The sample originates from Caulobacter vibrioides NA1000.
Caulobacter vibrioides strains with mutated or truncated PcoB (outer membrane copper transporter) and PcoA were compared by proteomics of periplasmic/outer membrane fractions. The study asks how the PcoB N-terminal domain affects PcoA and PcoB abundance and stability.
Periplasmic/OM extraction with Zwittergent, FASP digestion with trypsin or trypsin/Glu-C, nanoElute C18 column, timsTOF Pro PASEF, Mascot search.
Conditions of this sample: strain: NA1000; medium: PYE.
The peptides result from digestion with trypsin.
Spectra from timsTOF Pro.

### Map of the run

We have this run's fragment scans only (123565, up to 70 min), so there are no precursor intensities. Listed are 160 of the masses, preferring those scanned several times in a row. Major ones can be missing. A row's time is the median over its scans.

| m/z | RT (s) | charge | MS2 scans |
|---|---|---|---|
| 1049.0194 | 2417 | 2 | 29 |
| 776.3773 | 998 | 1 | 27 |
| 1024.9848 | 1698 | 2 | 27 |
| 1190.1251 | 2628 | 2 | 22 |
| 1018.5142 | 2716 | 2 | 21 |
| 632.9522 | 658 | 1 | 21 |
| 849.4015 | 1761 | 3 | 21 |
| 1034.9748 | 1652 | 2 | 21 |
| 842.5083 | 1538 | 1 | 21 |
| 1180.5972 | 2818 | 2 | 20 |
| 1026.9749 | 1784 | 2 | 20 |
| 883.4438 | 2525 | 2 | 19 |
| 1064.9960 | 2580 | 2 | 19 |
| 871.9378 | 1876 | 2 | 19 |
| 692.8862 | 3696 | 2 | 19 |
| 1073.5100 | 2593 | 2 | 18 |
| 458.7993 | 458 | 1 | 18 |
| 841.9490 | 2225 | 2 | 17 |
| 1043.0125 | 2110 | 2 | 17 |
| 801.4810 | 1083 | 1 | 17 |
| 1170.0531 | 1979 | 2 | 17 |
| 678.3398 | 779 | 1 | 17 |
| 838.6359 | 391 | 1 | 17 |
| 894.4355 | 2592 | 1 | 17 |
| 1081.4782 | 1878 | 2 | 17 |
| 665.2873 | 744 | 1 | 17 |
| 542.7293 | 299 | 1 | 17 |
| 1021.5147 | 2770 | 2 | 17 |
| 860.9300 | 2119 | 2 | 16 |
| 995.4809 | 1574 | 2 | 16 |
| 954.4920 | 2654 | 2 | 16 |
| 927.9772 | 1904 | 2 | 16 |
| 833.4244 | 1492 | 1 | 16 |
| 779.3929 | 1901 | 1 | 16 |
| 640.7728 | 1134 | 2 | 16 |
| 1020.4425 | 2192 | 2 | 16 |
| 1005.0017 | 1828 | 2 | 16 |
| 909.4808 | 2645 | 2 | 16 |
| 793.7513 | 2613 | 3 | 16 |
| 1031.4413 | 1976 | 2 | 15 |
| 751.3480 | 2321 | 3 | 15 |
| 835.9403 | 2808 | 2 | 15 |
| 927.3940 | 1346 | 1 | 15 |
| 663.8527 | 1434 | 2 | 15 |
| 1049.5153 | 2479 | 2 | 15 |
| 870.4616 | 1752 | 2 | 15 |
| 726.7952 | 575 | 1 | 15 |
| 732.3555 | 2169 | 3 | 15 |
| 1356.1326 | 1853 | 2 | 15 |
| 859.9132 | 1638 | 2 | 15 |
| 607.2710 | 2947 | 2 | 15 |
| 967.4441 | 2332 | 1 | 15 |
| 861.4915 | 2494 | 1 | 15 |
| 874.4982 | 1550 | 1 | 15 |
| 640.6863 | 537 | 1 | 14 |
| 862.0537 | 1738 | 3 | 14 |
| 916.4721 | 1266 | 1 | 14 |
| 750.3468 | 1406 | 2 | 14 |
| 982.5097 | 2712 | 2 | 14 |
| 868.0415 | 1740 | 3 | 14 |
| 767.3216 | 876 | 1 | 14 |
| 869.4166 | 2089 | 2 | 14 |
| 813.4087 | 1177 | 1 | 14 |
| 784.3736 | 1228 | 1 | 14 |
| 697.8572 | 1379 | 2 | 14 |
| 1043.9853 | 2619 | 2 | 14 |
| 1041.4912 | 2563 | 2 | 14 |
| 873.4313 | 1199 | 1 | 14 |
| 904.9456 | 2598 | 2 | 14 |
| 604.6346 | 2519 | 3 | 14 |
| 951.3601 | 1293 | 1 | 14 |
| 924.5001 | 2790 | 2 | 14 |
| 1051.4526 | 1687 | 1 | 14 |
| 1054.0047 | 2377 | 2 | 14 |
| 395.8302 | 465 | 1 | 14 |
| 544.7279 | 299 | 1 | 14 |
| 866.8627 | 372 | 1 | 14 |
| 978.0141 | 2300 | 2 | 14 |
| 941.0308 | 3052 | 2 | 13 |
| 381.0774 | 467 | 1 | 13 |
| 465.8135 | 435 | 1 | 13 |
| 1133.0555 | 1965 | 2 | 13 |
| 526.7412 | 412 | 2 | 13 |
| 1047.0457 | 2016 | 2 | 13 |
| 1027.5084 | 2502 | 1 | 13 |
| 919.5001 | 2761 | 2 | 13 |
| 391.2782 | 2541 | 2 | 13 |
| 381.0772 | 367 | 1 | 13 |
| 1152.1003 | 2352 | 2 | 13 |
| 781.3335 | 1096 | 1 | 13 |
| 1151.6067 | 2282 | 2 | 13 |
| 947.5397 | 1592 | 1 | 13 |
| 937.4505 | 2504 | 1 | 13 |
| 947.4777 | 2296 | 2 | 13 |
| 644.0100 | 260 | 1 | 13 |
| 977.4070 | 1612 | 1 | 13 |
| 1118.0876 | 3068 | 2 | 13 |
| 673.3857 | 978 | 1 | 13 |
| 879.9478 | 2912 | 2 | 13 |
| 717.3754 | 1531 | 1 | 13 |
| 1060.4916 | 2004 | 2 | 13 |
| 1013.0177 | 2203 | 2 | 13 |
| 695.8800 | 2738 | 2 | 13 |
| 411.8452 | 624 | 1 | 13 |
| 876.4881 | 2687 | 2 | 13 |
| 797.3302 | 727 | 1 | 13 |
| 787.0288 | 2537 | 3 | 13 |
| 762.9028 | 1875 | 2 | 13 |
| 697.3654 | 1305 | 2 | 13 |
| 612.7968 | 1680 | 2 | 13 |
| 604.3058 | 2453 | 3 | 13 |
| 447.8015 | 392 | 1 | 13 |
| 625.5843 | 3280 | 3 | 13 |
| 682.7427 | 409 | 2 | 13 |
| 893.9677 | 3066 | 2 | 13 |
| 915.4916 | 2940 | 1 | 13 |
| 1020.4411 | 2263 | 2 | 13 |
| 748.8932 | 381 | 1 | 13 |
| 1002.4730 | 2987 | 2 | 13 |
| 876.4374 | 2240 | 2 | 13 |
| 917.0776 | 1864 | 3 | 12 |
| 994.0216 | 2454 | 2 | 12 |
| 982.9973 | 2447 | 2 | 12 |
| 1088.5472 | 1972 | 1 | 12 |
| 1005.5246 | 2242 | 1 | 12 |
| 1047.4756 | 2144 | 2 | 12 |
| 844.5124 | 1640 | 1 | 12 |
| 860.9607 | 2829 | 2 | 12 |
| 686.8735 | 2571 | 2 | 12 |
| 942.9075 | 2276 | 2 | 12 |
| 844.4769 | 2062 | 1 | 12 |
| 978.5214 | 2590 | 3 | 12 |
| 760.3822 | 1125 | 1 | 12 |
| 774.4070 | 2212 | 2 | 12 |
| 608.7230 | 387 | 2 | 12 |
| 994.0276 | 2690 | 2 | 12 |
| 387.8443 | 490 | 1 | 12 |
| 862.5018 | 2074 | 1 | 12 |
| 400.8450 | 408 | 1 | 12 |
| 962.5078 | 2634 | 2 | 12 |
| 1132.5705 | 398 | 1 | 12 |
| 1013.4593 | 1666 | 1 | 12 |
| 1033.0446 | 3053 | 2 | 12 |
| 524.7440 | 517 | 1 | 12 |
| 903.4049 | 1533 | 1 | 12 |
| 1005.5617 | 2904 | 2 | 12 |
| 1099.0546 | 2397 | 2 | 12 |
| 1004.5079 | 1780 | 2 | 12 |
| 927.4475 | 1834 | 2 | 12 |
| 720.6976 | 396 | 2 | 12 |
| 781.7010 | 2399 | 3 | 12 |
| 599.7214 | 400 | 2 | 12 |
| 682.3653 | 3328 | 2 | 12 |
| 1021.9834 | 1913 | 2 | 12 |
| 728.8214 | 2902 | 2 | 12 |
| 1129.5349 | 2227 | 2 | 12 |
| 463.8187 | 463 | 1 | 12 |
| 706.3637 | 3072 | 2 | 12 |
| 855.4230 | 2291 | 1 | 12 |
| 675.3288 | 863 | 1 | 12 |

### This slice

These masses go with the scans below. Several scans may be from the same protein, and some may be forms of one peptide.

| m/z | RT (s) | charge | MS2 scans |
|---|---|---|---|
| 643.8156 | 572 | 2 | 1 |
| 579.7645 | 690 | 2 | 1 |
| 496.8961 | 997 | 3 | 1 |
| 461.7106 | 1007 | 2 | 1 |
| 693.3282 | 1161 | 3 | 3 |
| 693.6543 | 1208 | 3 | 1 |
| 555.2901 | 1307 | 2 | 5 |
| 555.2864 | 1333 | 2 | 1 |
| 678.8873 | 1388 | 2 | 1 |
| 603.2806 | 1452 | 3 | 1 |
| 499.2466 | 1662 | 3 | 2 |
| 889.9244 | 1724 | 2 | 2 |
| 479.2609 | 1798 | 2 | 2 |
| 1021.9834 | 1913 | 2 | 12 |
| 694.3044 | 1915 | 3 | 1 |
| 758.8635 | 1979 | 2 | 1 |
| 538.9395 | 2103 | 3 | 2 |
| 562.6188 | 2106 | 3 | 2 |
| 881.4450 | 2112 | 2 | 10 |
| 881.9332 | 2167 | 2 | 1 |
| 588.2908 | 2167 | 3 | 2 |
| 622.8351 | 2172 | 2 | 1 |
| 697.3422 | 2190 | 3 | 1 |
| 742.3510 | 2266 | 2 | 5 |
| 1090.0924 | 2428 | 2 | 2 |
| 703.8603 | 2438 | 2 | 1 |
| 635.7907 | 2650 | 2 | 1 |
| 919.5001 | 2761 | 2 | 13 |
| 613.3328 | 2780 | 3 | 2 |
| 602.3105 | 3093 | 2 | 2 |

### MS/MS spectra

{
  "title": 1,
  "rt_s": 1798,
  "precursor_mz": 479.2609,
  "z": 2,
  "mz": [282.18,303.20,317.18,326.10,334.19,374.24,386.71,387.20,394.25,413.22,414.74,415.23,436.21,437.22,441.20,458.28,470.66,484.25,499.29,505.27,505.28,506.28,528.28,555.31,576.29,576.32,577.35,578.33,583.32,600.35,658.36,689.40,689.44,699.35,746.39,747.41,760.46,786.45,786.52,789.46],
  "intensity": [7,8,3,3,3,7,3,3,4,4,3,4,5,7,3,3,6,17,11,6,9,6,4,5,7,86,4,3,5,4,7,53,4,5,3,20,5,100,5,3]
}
Annotation: y3 at 303.20, y4 at 374.24, y5 at 505.28, y6 at 576.32, y7 at 689.40, y8 at 786.45, b5-NH3 at 436.21, int PLA at 282.18, int LAMA at 387.20, int PLAMAV at 583.32
Assignment: GNPLAMAVGK
Probability correct: 0.99

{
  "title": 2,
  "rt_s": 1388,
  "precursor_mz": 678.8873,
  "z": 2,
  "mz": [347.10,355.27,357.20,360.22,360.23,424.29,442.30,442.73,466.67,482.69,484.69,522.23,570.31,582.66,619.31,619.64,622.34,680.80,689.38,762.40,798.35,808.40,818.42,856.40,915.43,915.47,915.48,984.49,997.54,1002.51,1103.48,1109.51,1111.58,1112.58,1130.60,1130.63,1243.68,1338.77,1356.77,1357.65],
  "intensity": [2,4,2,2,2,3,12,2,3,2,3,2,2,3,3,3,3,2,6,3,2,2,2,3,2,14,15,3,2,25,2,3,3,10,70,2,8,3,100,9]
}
Annotation: y3 at 360.23, y6 at 689.38, y7 at 818.42, y8 at 915.48, y9 at 1002.51, y10 at 1130.60, y11 at 1243.68, y11^2+ at 622.34, b3 at 355.27, b4 at 442.30, b9 at 997.54, b10 at 1111.58, y9-H2O at 984.49, y10-H2O at 1112.58, b4-H2O at 424.29, parent at 1356.77
Assignment: IIKSPETLDNVK
Probability correct: 0.99

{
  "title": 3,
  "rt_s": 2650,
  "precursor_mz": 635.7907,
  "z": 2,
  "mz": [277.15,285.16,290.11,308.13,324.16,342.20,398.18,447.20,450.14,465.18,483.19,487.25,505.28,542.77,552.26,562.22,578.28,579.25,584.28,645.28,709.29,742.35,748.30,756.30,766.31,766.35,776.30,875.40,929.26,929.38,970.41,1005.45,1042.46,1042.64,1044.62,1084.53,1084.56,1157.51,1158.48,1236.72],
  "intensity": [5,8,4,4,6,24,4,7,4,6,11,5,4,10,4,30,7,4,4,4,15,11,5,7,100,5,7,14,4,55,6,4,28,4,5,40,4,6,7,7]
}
Annotation: y4 at 447.20, y5 at 562.22, y6 at 709.29, y7 at 766.31, y8 at 929.38, y9 at 1042.46, y10^2+ at 579.25, b3 at 342.20, y7-H2O at 748.30, b4-H2O at 487.25, int IY at 277.15, int YGFD at 483.19
Assignment: IDIYGFDGSFH
Probability correct: 0.99

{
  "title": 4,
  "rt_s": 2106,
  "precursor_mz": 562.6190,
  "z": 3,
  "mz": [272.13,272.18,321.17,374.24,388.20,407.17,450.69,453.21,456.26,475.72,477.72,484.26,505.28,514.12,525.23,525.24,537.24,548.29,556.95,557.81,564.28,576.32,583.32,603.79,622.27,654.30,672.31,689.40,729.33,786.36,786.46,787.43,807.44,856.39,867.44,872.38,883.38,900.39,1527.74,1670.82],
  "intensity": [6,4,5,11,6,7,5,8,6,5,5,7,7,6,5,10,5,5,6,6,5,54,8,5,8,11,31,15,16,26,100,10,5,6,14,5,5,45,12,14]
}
Against scan 1, the neutral mass is about 728.33 Da heavier. Shared peaks include scan 1's y4, y5, y6, y7 and y8.
Annotation: y4 at 374.24, y5 at 505.28, y6 at 576.32, y7 at 689.40, y8 at 786.46, b6 at 525.24, b7 at 672.31, b8 at 729.33, b9 at 786.36, b10 at 900.39, b7-H2O at 654.30, b10-NH3 at 883.38, parent-NH3^3+ at 556.95, int PLAMA at 484.26, int PLAMAV at 583.32
Assignment: AAHGSTFGGNPLAMAVGK
Probability correct: 0.99

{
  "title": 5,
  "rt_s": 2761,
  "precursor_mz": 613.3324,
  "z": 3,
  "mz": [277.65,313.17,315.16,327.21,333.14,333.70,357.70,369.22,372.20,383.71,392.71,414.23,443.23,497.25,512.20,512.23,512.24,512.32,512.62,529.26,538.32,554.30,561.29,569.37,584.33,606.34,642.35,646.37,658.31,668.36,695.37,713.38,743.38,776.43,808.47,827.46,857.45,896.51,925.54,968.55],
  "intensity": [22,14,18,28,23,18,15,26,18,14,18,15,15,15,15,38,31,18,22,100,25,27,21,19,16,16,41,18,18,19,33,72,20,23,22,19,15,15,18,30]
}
Annotation: y3 at 333.14, y5 at 529.26, y6 at 658.31, b4 at 327.21, b5 at 414.23, b8 at 713.38, b11 at 968.55, y5-NH3 at 512.23, b8-H2O at 695.37
Assignment: AAIASPTTAAIIVEPVQGE
Probability correct: 0.90

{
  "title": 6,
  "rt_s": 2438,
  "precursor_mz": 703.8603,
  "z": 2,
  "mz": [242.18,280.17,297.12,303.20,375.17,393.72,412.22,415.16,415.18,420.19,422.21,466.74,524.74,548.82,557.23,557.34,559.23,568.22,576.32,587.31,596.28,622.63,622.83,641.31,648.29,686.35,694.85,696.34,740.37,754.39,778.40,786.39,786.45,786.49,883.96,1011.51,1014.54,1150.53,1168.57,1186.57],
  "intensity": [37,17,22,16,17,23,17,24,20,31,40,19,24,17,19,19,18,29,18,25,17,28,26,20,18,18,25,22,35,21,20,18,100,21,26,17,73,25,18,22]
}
Against scan 1, this peptide measures about 449.20 Da heavier. Shared peaks include that scan's y3, y6 and y8.
Annotation: y3 at 303.20, y6 at 576.32, y8 at 786.45, y8^2+ at 393.72, y11 at 1014.54, y13-H2O^2+ at 622.83, b4-H2O at 375.17, b13-NH3 at 1186.57, parent-H2O^2+ at 694.85
Assignment: GSTFGGNPLAMAVGK
Probability correct: 0.55

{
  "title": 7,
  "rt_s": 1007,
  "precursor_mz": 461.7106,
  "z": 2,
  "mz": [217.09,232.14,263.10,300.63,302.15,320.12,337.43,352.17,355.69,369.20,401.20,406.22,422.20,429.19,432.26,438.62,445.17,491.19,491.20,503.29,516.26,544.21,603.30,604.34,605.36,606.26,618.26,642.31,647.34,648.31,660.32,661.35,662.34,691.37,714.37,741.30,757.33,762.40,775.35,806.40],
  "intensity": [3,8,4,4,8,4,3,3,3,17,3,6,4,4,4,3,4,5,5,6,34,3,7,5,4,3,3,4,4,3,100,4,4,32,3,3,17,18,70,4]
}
Annotation: y2 at 232.14, y3 at 369.20, y4 at 516.26, y5 at 603.30, y5^2+ at 302.15, y6 at 660.32, y7 at 775.35, b2 at 263.10, b3 at 320.12, y3-NH3 at 352.17, y6-H2O at 642.31, y7-H2O at 757.33, int GSFH at 429.19
Assignment: FDGSFHGR
Probability correct: 0.99

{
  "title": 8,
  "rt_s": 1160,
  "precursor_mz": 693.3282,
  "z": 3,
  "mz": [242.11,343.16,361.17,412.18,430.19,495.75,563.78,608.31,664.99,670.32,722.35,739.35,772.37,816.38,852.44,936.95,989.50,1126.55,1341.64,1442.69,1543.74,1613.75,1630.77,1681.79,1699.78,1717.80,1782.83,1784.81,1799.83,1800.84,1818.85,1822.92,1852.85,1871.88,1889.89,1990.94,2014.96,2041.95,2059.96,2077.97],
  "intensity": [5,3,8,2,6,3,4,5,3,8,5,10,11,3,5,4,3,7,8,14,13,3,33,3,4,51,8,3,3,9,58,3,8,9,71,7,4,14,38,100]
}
Annotation: y5 at 608.31, y6 at 739.35, y7 at 852.44, y8 at 989.50, y9 at 1126.55, y9^2+ at 563.78, y11 at 1341.64, y12 at 1442.69, y13 at 1543.74, y13^2+ at 772.37, y14 at 1630.77, y15 at 1717.80, y16 at 1818.85, y17 at 1889.89, y18 at 1990.94, b4 at 361.17, b13^2+ at 670.32, y14-NH3 at 1613.75, y15-H2O at 1699.78, y16-H2O at 1800.84, y17-H2O at 1871.88, b3-H2O at 242.11, b4-H2O at 343.16, b5-H2O at 430.19, parent at 2077.97
Assignment: STATSSTTSQHHIMGVYNR
Probability correct: 0.99

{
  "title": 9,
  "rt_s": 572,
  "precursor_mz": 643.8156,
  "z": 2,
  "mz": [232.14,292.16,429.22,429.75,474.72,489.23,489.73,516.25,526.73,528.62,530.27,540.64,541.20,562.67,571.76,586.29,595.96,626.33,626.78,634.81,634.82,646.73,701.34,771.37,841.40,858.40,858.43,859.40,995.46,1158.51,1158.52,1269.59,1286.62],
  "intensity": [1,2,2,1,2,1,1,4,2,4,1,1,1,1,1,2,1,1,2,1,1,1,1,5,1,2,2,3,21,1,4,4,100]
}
Annotation: y5 at 586.29, y7 at 771.37, y8 at 858.40, y9 at 995.46, y10 at 1158.52, b2 at 292.16, b3 at 429.22, b4 at 516.25, b6 at 701.34, y9-H2O^2+ at 489.23, y9-NH3^2+ at 489.73, parent-H2O^2+ at 634.81, parent at 1286.62
Assignment: KYHSANGQPER
Probability correct: 0.99

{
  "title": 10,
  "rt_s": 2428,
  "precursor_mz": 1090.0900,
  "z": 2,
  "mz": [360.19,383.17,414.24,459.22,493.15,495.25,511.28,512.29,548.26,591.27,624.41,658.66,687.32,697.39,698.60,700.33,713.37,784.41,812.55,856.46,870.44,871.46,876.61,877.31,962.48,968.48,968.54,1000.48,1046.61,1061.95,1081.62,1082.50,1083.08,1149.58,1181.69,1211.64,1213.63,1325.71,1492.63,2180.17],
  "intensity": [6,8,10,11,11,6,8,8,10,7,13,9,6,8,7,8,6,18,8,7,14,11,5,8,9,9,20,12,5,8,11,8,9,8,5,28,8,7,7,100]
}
Relative to scan 5, the neutral mass is about 341.19 Da heavier. The peaks in common include that scan's b5, b8 and b11. Moved by the same mass: that scan's y5 to 870.44 (y9 here).
Annotation: y4 at 360.19, y9 at 870.44, y12 at 1211.64, b5 at 414.24, b6 at 511.28, b8 at 713.37, b9 at 784.41, b11 at 968.54, b12 at 1081.62
Assignment: AAIASPTTAAIIVEPVQGEGGAR
Probability correct: 0.90

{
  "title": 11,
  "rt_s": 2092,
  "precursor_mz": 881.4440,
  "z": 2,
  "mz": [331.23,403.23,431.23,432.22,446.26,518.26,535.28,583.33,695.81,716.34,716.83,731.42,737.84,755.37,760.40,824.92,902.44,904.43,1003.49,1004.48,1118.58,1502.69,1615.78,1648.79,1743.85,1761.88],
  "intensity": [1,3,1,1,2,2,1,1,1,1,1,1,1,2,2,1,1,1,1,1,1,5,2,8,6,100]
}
Annotation: y3 at 331.23, y4 at 446.26, y5 at 583.33, y7 at 755.37, y8 at 902.44, y9 at 1003.49, y15 at 1648.79, b4 at 431.23, b5 at 518.26, b13^2+ at 716.34, b14 at 1502.69, b15 at 1615.78, a4 at 403.23, parent at 1761.88
Assignment: LPGYSQLTFGDHDAIK
Probability correct: 0.99

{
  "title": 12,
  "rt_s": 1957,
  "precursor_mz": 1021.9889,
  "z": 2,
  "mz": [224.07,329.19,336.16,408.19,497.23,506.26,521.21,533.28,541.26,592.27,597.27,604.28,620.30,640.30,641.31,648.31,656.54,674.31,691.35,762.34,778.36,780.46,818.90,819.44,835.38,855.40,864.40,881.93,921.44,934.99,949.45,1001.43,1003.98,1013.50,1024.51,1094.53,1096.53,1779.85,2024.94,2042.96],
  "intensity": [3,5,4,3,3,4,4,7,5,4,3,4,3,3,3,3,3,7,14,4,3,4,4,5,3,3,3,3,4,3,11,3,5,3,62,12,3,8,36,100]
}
Annotation: y5 at 533.28, y6 at 648.31, y10 at 1094.53, y16^2+ at 818.90, b3 at 336.16, b5 at 506.26, b6 at 620.30, b7 at 691.35, b8 at 778.36, b9 at 835.38, b10 at 949.45, b7-NH3 at 674.31, a10 at 921.44, parent at 2042.96
Assignment: TYAAVNASGNPSYVDGFGPR
Probability correct: 0.90

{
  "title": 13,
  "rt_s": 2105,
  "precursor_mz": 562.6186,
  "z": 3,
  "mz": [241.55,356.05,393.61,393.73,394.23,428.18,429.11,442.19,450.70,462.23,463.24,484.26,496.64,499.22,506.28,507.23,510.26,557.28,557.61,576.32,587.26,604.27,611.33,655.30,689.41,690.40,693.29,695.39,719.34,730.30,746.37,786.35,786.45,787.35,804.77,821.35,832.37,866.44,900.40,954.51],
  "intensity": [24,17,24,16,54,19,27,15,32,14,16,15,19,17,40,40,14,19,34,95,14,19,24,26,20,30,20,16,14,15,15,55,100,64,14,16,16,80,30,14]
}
Same precursor as scan 4 and at about the same time. The peaks in common include scan 4's b9, b10, y6, y7 and y8.
Annotation: y6 at 576.32, y7 at 689.41, y8 at 786.45, y8^2+ at 393.73, b9 at 786.35, b10 at 900.40, b10^2+ at 450.70, b11^2+ at 499.22, b6-H2O at 507.23, b10-NH3^2+ at 442.19, int PLAMA at 484.26
Assignment: AAHGSTFGGNPLAMAVGK
Probability correct: 0.60

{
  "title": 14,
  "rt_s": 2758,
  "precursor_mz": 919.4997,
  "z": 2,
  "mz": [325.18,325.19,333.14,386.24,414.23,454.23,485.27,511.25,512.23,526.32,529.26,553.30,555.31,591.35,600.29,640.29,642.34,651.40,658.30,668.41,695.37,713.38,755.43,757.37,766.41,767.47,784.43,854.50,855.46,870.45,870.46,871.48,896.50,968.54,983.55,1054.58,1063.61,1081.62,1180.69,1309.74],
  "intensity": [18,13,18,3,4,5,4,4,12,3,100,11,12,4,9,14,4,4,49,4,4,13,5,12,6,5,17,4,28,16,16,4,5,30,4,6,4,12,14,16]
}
Same neutral mass as scan 5, in a different charge state and at about the same time. Recurring here: that scan's b5, b8, b11, y3, y5 and y6.
Annotation: y3 at 333.14, y5 at 529.26, y6 at 658.30, y7 at 757.37, y8 at 870.46, y9 at 983.55, y10 at 1054.58, b5 at 414.23, b8 at 713.38, b9 at 784.43, b10 at 855.46, b11 at 968.54, b12 at 1081.62, b13 at 1180.69, b14 at 1309.74, y5-H2O at 511.25, y5-NH3 at 512.23, y6-H2O at 640.29, b8-H2O at 695.37, b9-H2O at 766.41, b12-H2O at 1063.61, int PVQ at 325.18, int EPVQ at 454.23, int PTTAAI at 555.31
Assignment: AAIASPTTAAIIVEPVQGE
Probability correct: 0.99

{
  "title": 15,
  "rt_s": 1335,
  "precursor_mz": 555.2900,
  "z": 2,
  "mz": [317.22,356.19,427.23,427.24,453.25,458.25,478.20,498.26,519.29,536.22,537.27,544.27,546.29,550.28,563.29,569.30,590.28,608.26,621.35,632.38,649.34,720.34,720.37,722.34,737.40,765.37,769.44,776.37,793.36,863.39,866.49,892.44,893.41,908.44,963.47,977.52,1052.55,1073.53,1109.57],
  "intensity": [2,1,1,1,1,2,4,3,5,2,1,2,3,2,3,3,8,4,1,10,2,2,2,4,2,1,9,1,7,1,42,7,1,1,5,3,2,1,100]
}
Annotation: y3 at 317.22, y5 at 519.29, y6 at 632.38, y7 at 769.44, y8 at 866.49, y10 at 1052.55, b5 at 478.20, b8 at 793.36, b9 at 892.44, b10 at 963.47, y9-H2O at 977.52, a8 at 765.37, parent-H2O^2+ at 546.29, parent at 1109.57, int PHIMAV at 649.34
Assignment: GGEPHIMAVAK
Probability correct: 0.99

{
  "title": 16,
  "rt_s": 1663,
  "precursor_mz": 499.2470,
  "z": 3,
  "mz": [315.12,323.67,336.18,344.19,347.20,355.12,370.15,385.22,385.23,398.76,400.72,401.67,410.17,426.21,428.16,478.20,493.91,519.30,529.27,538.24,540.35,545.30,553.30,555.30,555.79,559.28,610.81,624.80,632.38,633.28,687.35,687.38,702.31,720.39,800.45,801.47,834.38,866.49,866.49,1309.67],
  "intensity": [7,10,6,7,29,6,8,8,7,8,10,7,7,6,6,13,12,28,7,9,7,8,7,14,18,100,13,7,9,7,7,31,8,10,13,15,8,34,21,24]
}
Against scan 15, this peptide measures about 386.15 Da heavier. The peaks in common include scan 15's y5, y6 and y8.
Annotation: y5 at 519.30, y6 at 632.38, y7^2+ at 385.23, y8 at 866.49, y11^2+ at 555.30, y13 at 1309.67, y12-H2O^2+ at 610.81, y11^2+ iso1 at 555.79
Assignment: WAEGGEPHIMAVAK
Probability correct: 0.90

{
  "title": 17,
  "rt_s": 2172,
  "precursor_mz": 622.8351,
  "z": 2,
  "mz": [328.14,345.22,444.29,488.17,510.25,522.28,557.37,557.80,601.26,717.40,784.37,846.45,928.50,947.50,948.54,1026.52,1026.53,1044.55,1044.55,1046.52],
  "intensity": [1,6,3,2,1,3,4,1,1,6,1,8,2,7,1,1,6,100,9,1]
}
Annotation: y3 at 345.22, y4 at 444.29, y5 at 557.37, y6 at 717.40, y7 at 846.45, y8 at 947.50, y9 at 1044.55, y9-H2O at 1026.53, b5-H2O at 510.25, b7-NH3 at 784.37, int PTQ(deam)C(cam)L at 601.26
Assignment: SIPTQ(deam)C(cam)LVGLR
Probability correct: 0.99

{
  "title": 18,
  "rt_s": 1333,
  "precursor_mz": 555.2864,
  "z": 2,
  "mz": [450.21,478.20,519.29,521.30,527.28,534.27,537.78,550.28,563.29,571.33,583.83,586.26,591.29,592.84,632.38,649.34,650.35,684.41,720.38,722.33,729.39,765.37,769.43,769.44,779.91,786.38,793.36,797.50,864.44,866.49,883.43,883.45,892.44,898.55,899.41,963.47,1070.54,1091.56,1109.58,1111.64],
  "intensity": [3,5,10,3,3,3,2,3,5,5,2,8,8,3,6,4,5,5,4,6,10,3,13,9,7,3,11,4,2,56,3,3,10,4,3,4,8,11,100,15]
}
The same precursor as scan 15 and at about the same time. Shared peaks include scan 15's b5, b8, b9, b10, y5, y6, y7 and y8.
Annotation: y5 at 519.29, y6 at 632.38, y7 at 769.44, y8 at 866.49, b5 at 478.20, b6 at 591.29, b7 at 722.33, b8 at 793.36, b9 at 892.44, b10 at 963.47, a5 at 450.21, a6 at 563.29, a8 at 765.37, a9 at 864.44, parent at 1109.58, int PHIMA at 550.28
Assignment: GGEPHIMAVAK
Probability correct: 0.99

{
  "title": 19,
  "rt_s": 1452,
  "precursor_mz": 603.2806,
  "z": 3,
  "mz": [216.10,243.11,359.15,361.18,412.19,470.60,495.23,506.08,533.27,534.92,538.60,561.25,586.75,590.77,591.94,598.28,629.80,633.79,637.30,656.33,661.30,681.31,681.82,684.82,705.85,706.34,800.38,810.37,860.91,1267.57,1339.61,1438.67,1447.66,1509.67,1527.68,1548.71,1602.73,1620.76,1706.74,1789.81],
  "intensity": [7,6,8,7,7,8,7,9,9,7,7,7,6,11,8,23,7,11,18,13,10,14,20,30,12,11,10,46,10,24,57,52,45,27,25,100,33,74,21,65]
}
Against scan 8, the neutral mass is about 270.14 Da lighter. Moved by the same mass, divided by the ion's charge: scan 8's y13^2+ to 637.30 (y11^2+ here), y15 to 1447.66 (y13 here), y16 to 1548.71 (y14 here).
Annotation: y11^2+ at 637.30, y13 at 1447.66, y14 at 1548.71, y15^2+ at 810.37, y16^2+ at 860.91, b13 at 1339.61, b15 at 1527.68, y15-NH3 at 1602.73, b15-H2O at 1509.67, int SQ at 216.10
Assignment: STATSSTTSQHHIMGVY
Probability correct: 0.80

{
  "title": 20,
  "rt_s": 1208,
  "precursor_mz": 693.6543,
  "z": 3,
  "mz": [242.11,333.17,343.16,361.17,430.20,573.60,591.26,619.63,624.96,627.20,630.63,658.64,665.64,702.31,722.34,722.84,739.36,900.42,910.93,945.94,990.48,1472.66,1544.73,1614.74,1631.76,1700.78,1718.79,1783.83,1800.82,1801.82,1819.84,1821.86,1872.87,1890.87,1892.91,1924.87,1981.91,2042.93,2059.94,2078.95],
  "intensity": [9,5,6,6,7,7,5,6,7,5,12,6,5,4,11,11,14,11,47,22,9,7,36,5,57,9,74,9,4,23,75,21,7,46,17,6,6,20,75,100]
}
Annotation: y6 at 739.36, y12^2+ at 722.34, y13 at 1544.73, y14 at 1631.76, y15 at 1718.79, y16 at 1819.84, y17 at 1890.87, y17^2+ at 945.94, b4 at 361.17, y14-NH3 at 1614.74, y15-H2O at 1700.78, y16-H2O at 1801.82, y17-H2O at 1872.87, b3-H2O at 242.11, b4-H2O at 343.16, parent at 2078.95, y12^2+ iso1 at 722.84
Assignment: STATSSTTSQ(deam)HHIMGVYNR
Probability correct: 0.40
Also possible: STATSSTTSQHHIMGVYN(deam)R (0.05)
Same sequence; the site is what is uncertain.

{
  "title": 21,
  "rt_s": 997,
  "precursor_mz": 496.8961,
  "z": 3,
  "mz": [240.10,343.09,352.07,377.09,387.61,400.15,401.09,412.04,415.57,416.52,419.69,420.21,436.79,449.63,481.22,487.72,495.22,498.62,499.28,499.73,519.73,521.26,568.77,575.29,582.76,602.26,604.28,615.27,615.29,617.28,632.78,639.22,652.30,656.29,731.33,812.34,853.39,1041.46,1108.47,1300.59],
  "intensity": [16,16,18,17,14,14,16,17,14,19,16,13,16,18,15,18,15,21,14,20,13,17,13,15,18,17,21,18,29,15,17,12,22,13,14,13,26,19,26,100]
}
Annotation: y7 at 853.39, y9 at 1041.46, y11^2+ at 615.29, y12 at 1300.59
Assignment: STATSSTTSQHHIM
Probability correct: 0.50

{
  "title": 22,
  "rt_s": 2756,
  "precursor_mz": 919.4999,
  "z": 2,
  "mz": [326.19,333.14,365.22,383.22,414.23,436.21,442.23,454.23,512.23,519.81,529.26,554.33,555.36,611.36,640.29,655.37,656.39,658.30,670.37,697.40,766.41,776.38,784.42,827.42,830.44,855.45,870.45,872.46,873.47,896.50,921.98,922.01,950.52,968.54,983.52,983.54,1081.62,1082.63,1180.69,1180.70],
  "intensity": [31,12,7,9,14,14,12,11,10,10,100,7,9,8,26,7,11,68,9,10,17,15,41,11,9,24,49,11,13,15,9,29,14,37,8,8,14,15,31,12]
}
Same precursor as scan 14 and at about the same time. Recurring here: that scan's b11, b12, b13, y3, y5, y6, y8 and y9.
Annotation: y3 at 333.14, y5 at 529.26, y6 at 658.30, y8 at 870.45, y9 at 983.54, b5 at 414.23, b9 at 784.42, b10 at 855.45, b11 at 968.54, b12 at 1081.62, b13 at 1180.69, y5-NH3 at 512.23, y6-H2O at 640.29, b9-H2O at 766.41, b11-H2O at 950.52, int PTTAA at 442.23, int EPVQ at 454.23, b12 iso1 at 1082.63
Assignment: AAIASPTTAAIIVEPVQGE
Probability correct: 0.90

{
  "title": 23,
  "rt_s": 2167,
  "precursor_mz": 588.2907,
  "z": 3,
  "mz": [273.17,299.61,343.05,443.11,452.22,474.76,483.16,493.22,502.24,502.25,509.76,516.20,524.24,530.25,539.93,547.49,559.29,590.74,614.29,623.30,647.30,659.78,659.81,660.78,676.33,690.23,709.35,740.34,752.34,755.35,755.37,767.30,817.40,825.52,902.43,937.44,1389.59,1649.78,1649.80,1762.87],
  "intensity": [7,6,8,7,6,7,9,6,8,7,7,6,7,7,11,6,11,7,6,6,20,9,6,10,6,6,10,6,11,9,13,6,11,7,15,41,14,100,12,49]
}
Against scan 11, the neutral mass is about 0.98 Da heavier. The peaks in common include scan 11's y7 and y8. Moved by the same mass: scan 11's y15 to 1649.78.
Annotation: y7 at 755.37, y8 at 902.43, y9^2+ at 502.25, y11^2+ at 623.30, y15 at 1649.78, b6 at 647.30, b14^2+ at 752.34, y11-H2O^2+ at 614.29, parent at 1762.87
Assignment: LPGYSQ(deam)LTFGDHDAIK
Probability correct: 0.85

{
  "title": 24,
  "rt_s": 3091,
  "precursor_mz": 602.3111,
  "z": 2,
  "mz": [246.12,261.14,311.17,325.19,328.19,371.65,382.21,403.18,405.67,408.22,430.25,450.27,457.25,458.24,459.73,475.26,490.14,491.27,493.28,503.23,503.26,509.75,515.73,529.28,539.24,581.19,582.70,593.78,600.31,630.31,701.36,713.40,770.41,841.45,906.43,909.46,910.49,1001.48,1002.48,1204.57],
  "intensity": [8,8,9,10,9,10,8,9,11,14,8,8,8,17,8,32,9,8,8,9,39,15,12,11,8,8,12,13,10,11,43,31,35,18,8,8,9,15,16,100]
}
Annotation: y7 at 701.36, b6 at 503.26, b7 at 600.31, b8 at 713.40, b9 at 770.41, b10 at 841.45, b11 at 1001.48, b11 iso1 at 1002.48
Assignment: ALGGGFPIGAC(cam)LA
Probability correct: 0.99

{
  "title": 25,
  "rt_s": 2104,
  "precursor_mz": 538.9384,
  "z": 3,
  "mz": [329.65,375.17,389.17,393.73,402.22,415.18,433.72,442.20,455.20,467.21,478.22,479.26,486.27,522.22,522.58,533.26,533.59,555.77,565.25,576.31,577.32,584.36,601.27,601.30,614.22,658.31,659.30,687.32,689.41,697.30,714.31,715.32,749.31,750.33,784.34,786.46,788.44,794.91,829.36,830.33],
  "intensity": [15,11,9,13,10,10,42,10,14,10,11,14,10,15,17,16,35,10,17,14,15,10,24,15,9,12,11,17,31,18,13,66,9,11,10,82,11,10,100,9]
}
Against scan 4, the neutral mass is about 71.04 Da lighter. Shared peaks include scan 4's y6, y7 and y8. Moved by the same mass: scan 4's b7 to 601.27 (b6 here), b9 to 715.32 (b8 here), b10 to 829.36 (b9 here).
Annotation: y6 at 576.31, y7 at 689.41, y8 at 786.46, y8^2+ at 393.73, y10^2+ at 479.26, b6 at 601.27, b7^2+ at 329.65, b8 at 715.32, b9 at 829.36, b9^2+ at 415.18, b12^2+ at 555.77, b8-H2O at 697.30, b10-NH3^2+ at 455.20, parent-NH3^3+ at 533.26
Assignment: AHGSTFGGNPLAMAVGK
Probability correct: 0.90

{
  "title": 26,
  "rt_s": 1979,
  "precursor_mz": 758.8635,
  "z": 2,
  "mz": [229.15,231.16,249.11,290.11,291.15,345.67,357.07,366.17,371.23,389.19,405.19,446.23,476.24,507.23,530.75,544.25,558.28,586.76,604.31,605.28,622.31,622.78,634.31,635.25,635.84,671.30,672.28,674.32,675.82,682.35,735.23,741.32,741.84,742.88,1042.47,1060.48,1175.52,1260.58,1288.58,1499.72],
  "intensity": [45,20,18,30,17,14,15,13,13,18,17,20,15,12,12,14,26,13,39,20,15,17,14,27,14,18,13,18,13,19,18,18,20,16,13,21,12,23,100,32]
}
Annotation: y2 at 229.15, y6 at 604.31, b3 at 290.11, b4 at 389.19, b11 at 1060.48, b11^2+ at 530.75, b14 at 1288.58, b11-H2O at 1042.47, a14 at 1260.58
Assignment: GMTVAAHGSTFGGNPL
Probability correct: 0.65

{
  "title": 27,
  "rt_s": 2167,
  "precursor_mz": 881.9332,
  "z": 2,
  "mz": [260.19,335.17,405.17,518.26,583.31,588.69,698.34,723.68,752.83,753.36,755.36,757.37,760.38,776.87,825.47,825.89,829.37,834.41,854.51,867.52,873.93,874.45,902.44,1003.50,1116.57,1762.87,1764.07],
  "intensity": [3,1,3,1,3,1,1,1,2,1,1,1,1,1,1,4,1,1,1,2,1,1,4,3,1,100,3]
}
Compared with scan 11, the neutral mass is about 0.98 Da heavier. Shared peaks include scan 11's b5, y5, y7, y8 and y9.
Annotation: y5 at 583.31, y6 at 698.34, y7 at 755.36, y8 at 902.44, y9 at 1003.50, y10 at 1116.57, y14^2+ at 776.87, b5 at 518.26, b7 at 760.38, parent at 1762.87
Assignment: LPGYSQ(deam)LTFGDHDAIK
Probability correct: 0.90

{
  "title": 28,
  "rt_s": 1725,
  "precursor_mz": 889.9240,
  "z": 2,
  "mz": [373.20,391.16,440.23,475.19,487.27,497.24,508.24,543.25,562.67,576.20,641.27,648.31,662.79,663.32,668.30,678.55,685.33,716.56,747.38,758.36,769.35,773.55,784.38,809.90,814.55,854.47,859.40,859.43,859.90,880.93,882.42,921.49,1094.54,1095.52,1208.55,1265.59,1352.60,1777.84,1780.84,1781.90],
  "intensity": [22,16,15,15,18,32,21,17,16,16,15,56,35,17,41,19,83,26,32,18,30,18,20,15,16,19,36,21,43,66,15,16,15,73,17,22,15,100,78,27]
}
Compared with scan 12, the neutral mass is about 264.13 Da lighter. Recurring here: scan 12's y6 and y10. Moved by the same mass: scan 12's b10 to 685.33 (b8 here).
Annotation: y6 at 648.31, y7 at 747.38, y10 at 1094.54, y11 at 1208.55, y12 at 1265.59, y13 at 1352.60, y15^2+ at 769.35, b8 at 685.33, b6-NH3 at 497.24, b8-NH3 at 668.30, parent-H2O^2+ at 880.93
Assignment: AAVNASGNPSYVDGFGPR
Probability correct: 0.90

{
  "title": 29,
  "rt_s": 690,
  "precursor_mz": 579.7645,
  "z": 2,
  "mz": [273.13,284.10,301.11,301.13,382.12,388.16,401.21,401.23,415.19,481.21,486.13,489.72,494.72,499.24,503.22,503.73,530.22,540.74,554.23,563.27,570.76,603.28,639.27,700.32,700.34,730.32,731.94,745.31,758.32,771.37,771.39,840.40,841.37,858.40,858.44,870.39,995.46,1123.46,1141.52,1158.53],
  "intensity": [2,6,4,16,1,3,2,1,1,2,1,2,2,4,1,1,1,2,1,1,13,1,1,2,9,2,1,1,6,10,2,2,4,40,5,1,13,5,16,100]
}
Relative to scan 9, the neutral mass is about 128.10 Da lighter. The peaks in common include that scan's y7, y8 and y9. Moved by the same mass: that scan's b3 to 301.13 (b2 here), b4 to 388.16 (b3 here).
Annotation: y3 at 401.21, y6 at 700.34, y7 at 771.37, y8 at 858.40, y9 at 995.46, b2 at 301.13, b3 at 388.16, b7 at 758.32, y8-NH3 at 841.37, y9-NH3^2+ at 489.72, a2 at 273.13, a7 at 730.32, parent-H2O^2+ at 570.76, parent at 1158.53
Assignment: YHSANGQPER
Probability correct: 0.99

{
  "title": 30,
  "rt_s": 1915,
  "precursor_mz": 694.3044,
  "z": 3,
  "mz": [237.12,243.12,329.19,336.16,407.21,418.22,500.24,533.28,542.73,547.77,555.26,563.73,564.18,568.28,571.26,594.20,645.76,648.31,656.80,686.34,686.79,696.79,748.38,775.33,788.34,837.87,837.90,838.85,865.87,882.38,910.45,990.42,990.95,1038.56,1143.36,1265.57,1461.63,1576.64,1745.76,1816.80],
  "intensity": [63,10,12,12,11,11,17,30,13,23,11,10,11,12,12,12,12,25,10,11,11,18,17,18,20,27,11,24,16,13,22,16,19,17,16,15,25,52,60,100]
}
Annotation: -
Assignment: no reliable match

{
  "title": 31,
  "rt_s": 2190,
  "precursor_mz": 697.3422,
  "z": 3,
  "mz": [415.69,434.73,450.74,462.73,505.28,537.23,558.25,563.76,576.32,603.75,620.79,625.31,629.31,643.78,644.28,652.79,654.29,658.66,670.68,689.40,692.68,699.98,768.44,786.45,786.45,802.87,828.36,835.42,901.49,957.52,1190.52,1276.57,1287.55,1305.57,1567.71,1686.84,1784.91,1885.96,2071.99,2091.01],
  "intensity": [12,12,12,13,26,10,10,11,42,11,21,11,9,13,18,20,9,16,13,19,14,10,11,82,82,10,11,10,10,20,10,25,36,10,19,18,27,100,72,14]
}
Compared with scan 4, this peptide measures about 404.17 Da heavier. Recurring here: that scan's y5, y6, y7 and y8. Moved by the same mass: scan 4's b9 to 1190.52 (b13 here).
Annotation: y5 at 505.28, y6 at 576.32, y7 at 689.40, y8 at 786.45, y10 at 957.52, y19 at 1784.91, y20 at 1885.96, b9 at 828.36, b13 at 1190.52, b14^2+ at 652.79, b12-H2O^2+ at 558.25, b14-NH3 at 1287.55, b14-H2O^2+ at 643.78, b14-NH3^2+ at 644.28, b17-H2O at 1567.71
Assignment: GM(ox)TVAAHGSTFGGNPLAMAVGK
Probability correct: 0.90

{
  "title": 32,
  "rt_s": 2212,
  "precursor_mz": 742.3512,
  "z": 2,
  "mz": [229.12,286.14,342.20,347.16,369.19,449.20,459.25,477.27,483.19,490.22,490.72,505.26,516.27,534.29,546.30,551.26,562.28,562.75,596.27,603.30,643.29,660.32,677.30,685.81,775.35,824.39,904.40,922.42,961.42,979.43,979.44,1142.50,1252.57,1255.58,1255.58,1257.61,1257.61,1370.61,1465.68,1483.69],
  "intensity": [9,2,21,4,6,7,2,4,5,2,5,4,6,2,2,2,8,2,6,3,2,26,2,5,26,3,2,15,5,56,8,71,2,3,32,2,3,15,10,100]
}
Relative to scan 3, the neutral mass is about 213.12 Da heavier. Shared peaks include scan 3's b3. Shifted by that mass: scan 3's y4 to 660.32 (y6 here), y5 to 775.35 (y7 here), y6 to 922.42 (y8 here), y7 to 979.43 (y9 here), y8 to 1142.50 (y10 here).
Annotation: y3 at 369.19, y4 at 516.27, y5 at 603.30, y6 at 660.32, y7 at 775.35, y8 at 922.42, y9 at 979.43, y9^2+ at 490.22, y10 at 1142.50, y11 at 1255.58, y12 at 1370.61, y12^2+ at 685.81, b2 at 229.12, b3 at 342.20, b4 at 505.26, b5 at 562.28, b7 at 824.39, b11 at 1252.57, y6-NH3 at 643.29, y8-H2O at 904.40, y9-H2O at 961.42, y10-H2O^2+ at 562.75, y12-NH3^2+ at 677.30, a4 at 477.27, a5 at 534.29, parent at 1483.69, int DIYG at 449.20, int YGFD at 483.19
Assignment: IDIYGFDGSFHGR
Probability correct: 0.99

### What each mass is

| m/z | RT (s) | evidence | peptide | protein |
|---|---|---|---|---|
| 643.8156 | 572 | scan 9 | KYHSANGQPER | argD2 |
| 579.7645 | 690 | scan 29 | YHSANGQPER | argD2 |
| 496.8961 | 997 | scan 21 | STATSSTTSQHHIM (only a guess) | argD2, if the peptide is right |
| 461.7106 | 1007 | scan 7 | FDGSFHGR | argD2 |
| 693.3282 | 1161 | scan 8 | STATSSTTSQHHIMGVYNR | argD2 |
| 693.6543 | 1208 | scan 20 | STATSSTTSQ(deam)HHIMGVYNR (only a guess) | argD2, if the peptide is right |
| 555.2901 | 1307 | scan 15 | GGEPHIMAVAK | argD2 |
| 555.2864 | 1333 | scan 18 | GGEPHIMAVAK | argD2 |
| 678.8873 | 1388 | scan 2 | IIKSPETLDNVK | argD2 |
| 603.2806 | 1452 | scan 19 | STATSSTTSQHHIMGVY (uncertain) | argD2, if the peptide is right |
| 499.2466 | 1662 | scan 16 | WAEGGEPHIMAVAK | argD2 |
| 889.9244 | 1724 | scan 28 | AAVNASGNPSYVDGFGPR | argD2 |
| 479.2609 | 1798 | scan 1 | GNPLAMAVGK | argD2 |
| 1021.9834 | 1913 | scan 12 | TYAAVNASGNPSYVDGFGPR | argD2 |
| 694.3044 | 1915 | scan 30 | no label | - |
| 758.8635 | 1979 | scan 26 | GMTVAAHGSTFGGNPL (uncertain) | argD2, if the peptide is right |
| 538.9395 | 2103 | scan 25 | AHGSTFGGNPLAMAVGK | argD2 |
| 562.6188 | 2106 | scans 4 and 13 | AAHGSTFGGNPLAMAVGK | argD2 |
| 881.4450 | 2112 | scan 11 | LPGYSQLTFGDHDAIK | argD2 |
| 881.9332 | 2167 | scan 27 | LPGYSQ(deam)LTFGDHDAIK | argD2 |
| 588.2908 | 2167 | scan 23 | LPGYSQ(deam)LTFGDHDAIK | argD2 |
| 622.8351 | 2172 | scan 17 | SIPTQ(deam)C(cam)LVGLR | argD2 |
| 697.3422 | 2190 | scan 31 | GM(ox)TVAAHGSTFGGNPLAMAVGK | argD2 |
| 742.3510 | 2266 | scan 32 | IDIYGFDGSFHGR | argD2 |
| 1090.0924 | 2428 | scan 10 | AAIASPTTAAIIVEPVQGEGGAR | argD2 |
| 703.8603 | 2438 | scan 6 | GSTFGGNPLAMAVGK (uncertain) | argD2, if the peptide is right |
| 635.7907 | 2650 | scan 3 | IDIYGFDGSFH | argD2 |
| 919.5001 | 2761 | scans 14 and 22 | AAIASPTTAAIIVEPVQGE | argD2 |
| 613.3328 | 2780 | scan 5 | AAIASPTTAAIIVEPVQGE | argD2 |
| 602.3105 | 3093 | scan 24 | ALGGGFPIGAC(cam)LA | argD2 |

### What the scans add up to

- Scans 1, 2, 3, 4, 5, 7, 8, 9, 10, 11, 12, 14, 15, 16, 17, 18, 22, 23, 24, 25, 27, 28, 29, 31 and 32: 20 peptides of Acetylornithine aminotransferase 2 (argD2, Q9A652). These scans cover residues 2-20, 118-211, 241-267, 274-295 and 300-311 of its 405 residues. Scans 6, 13, 19, 20, 21 and 26 may belong here too.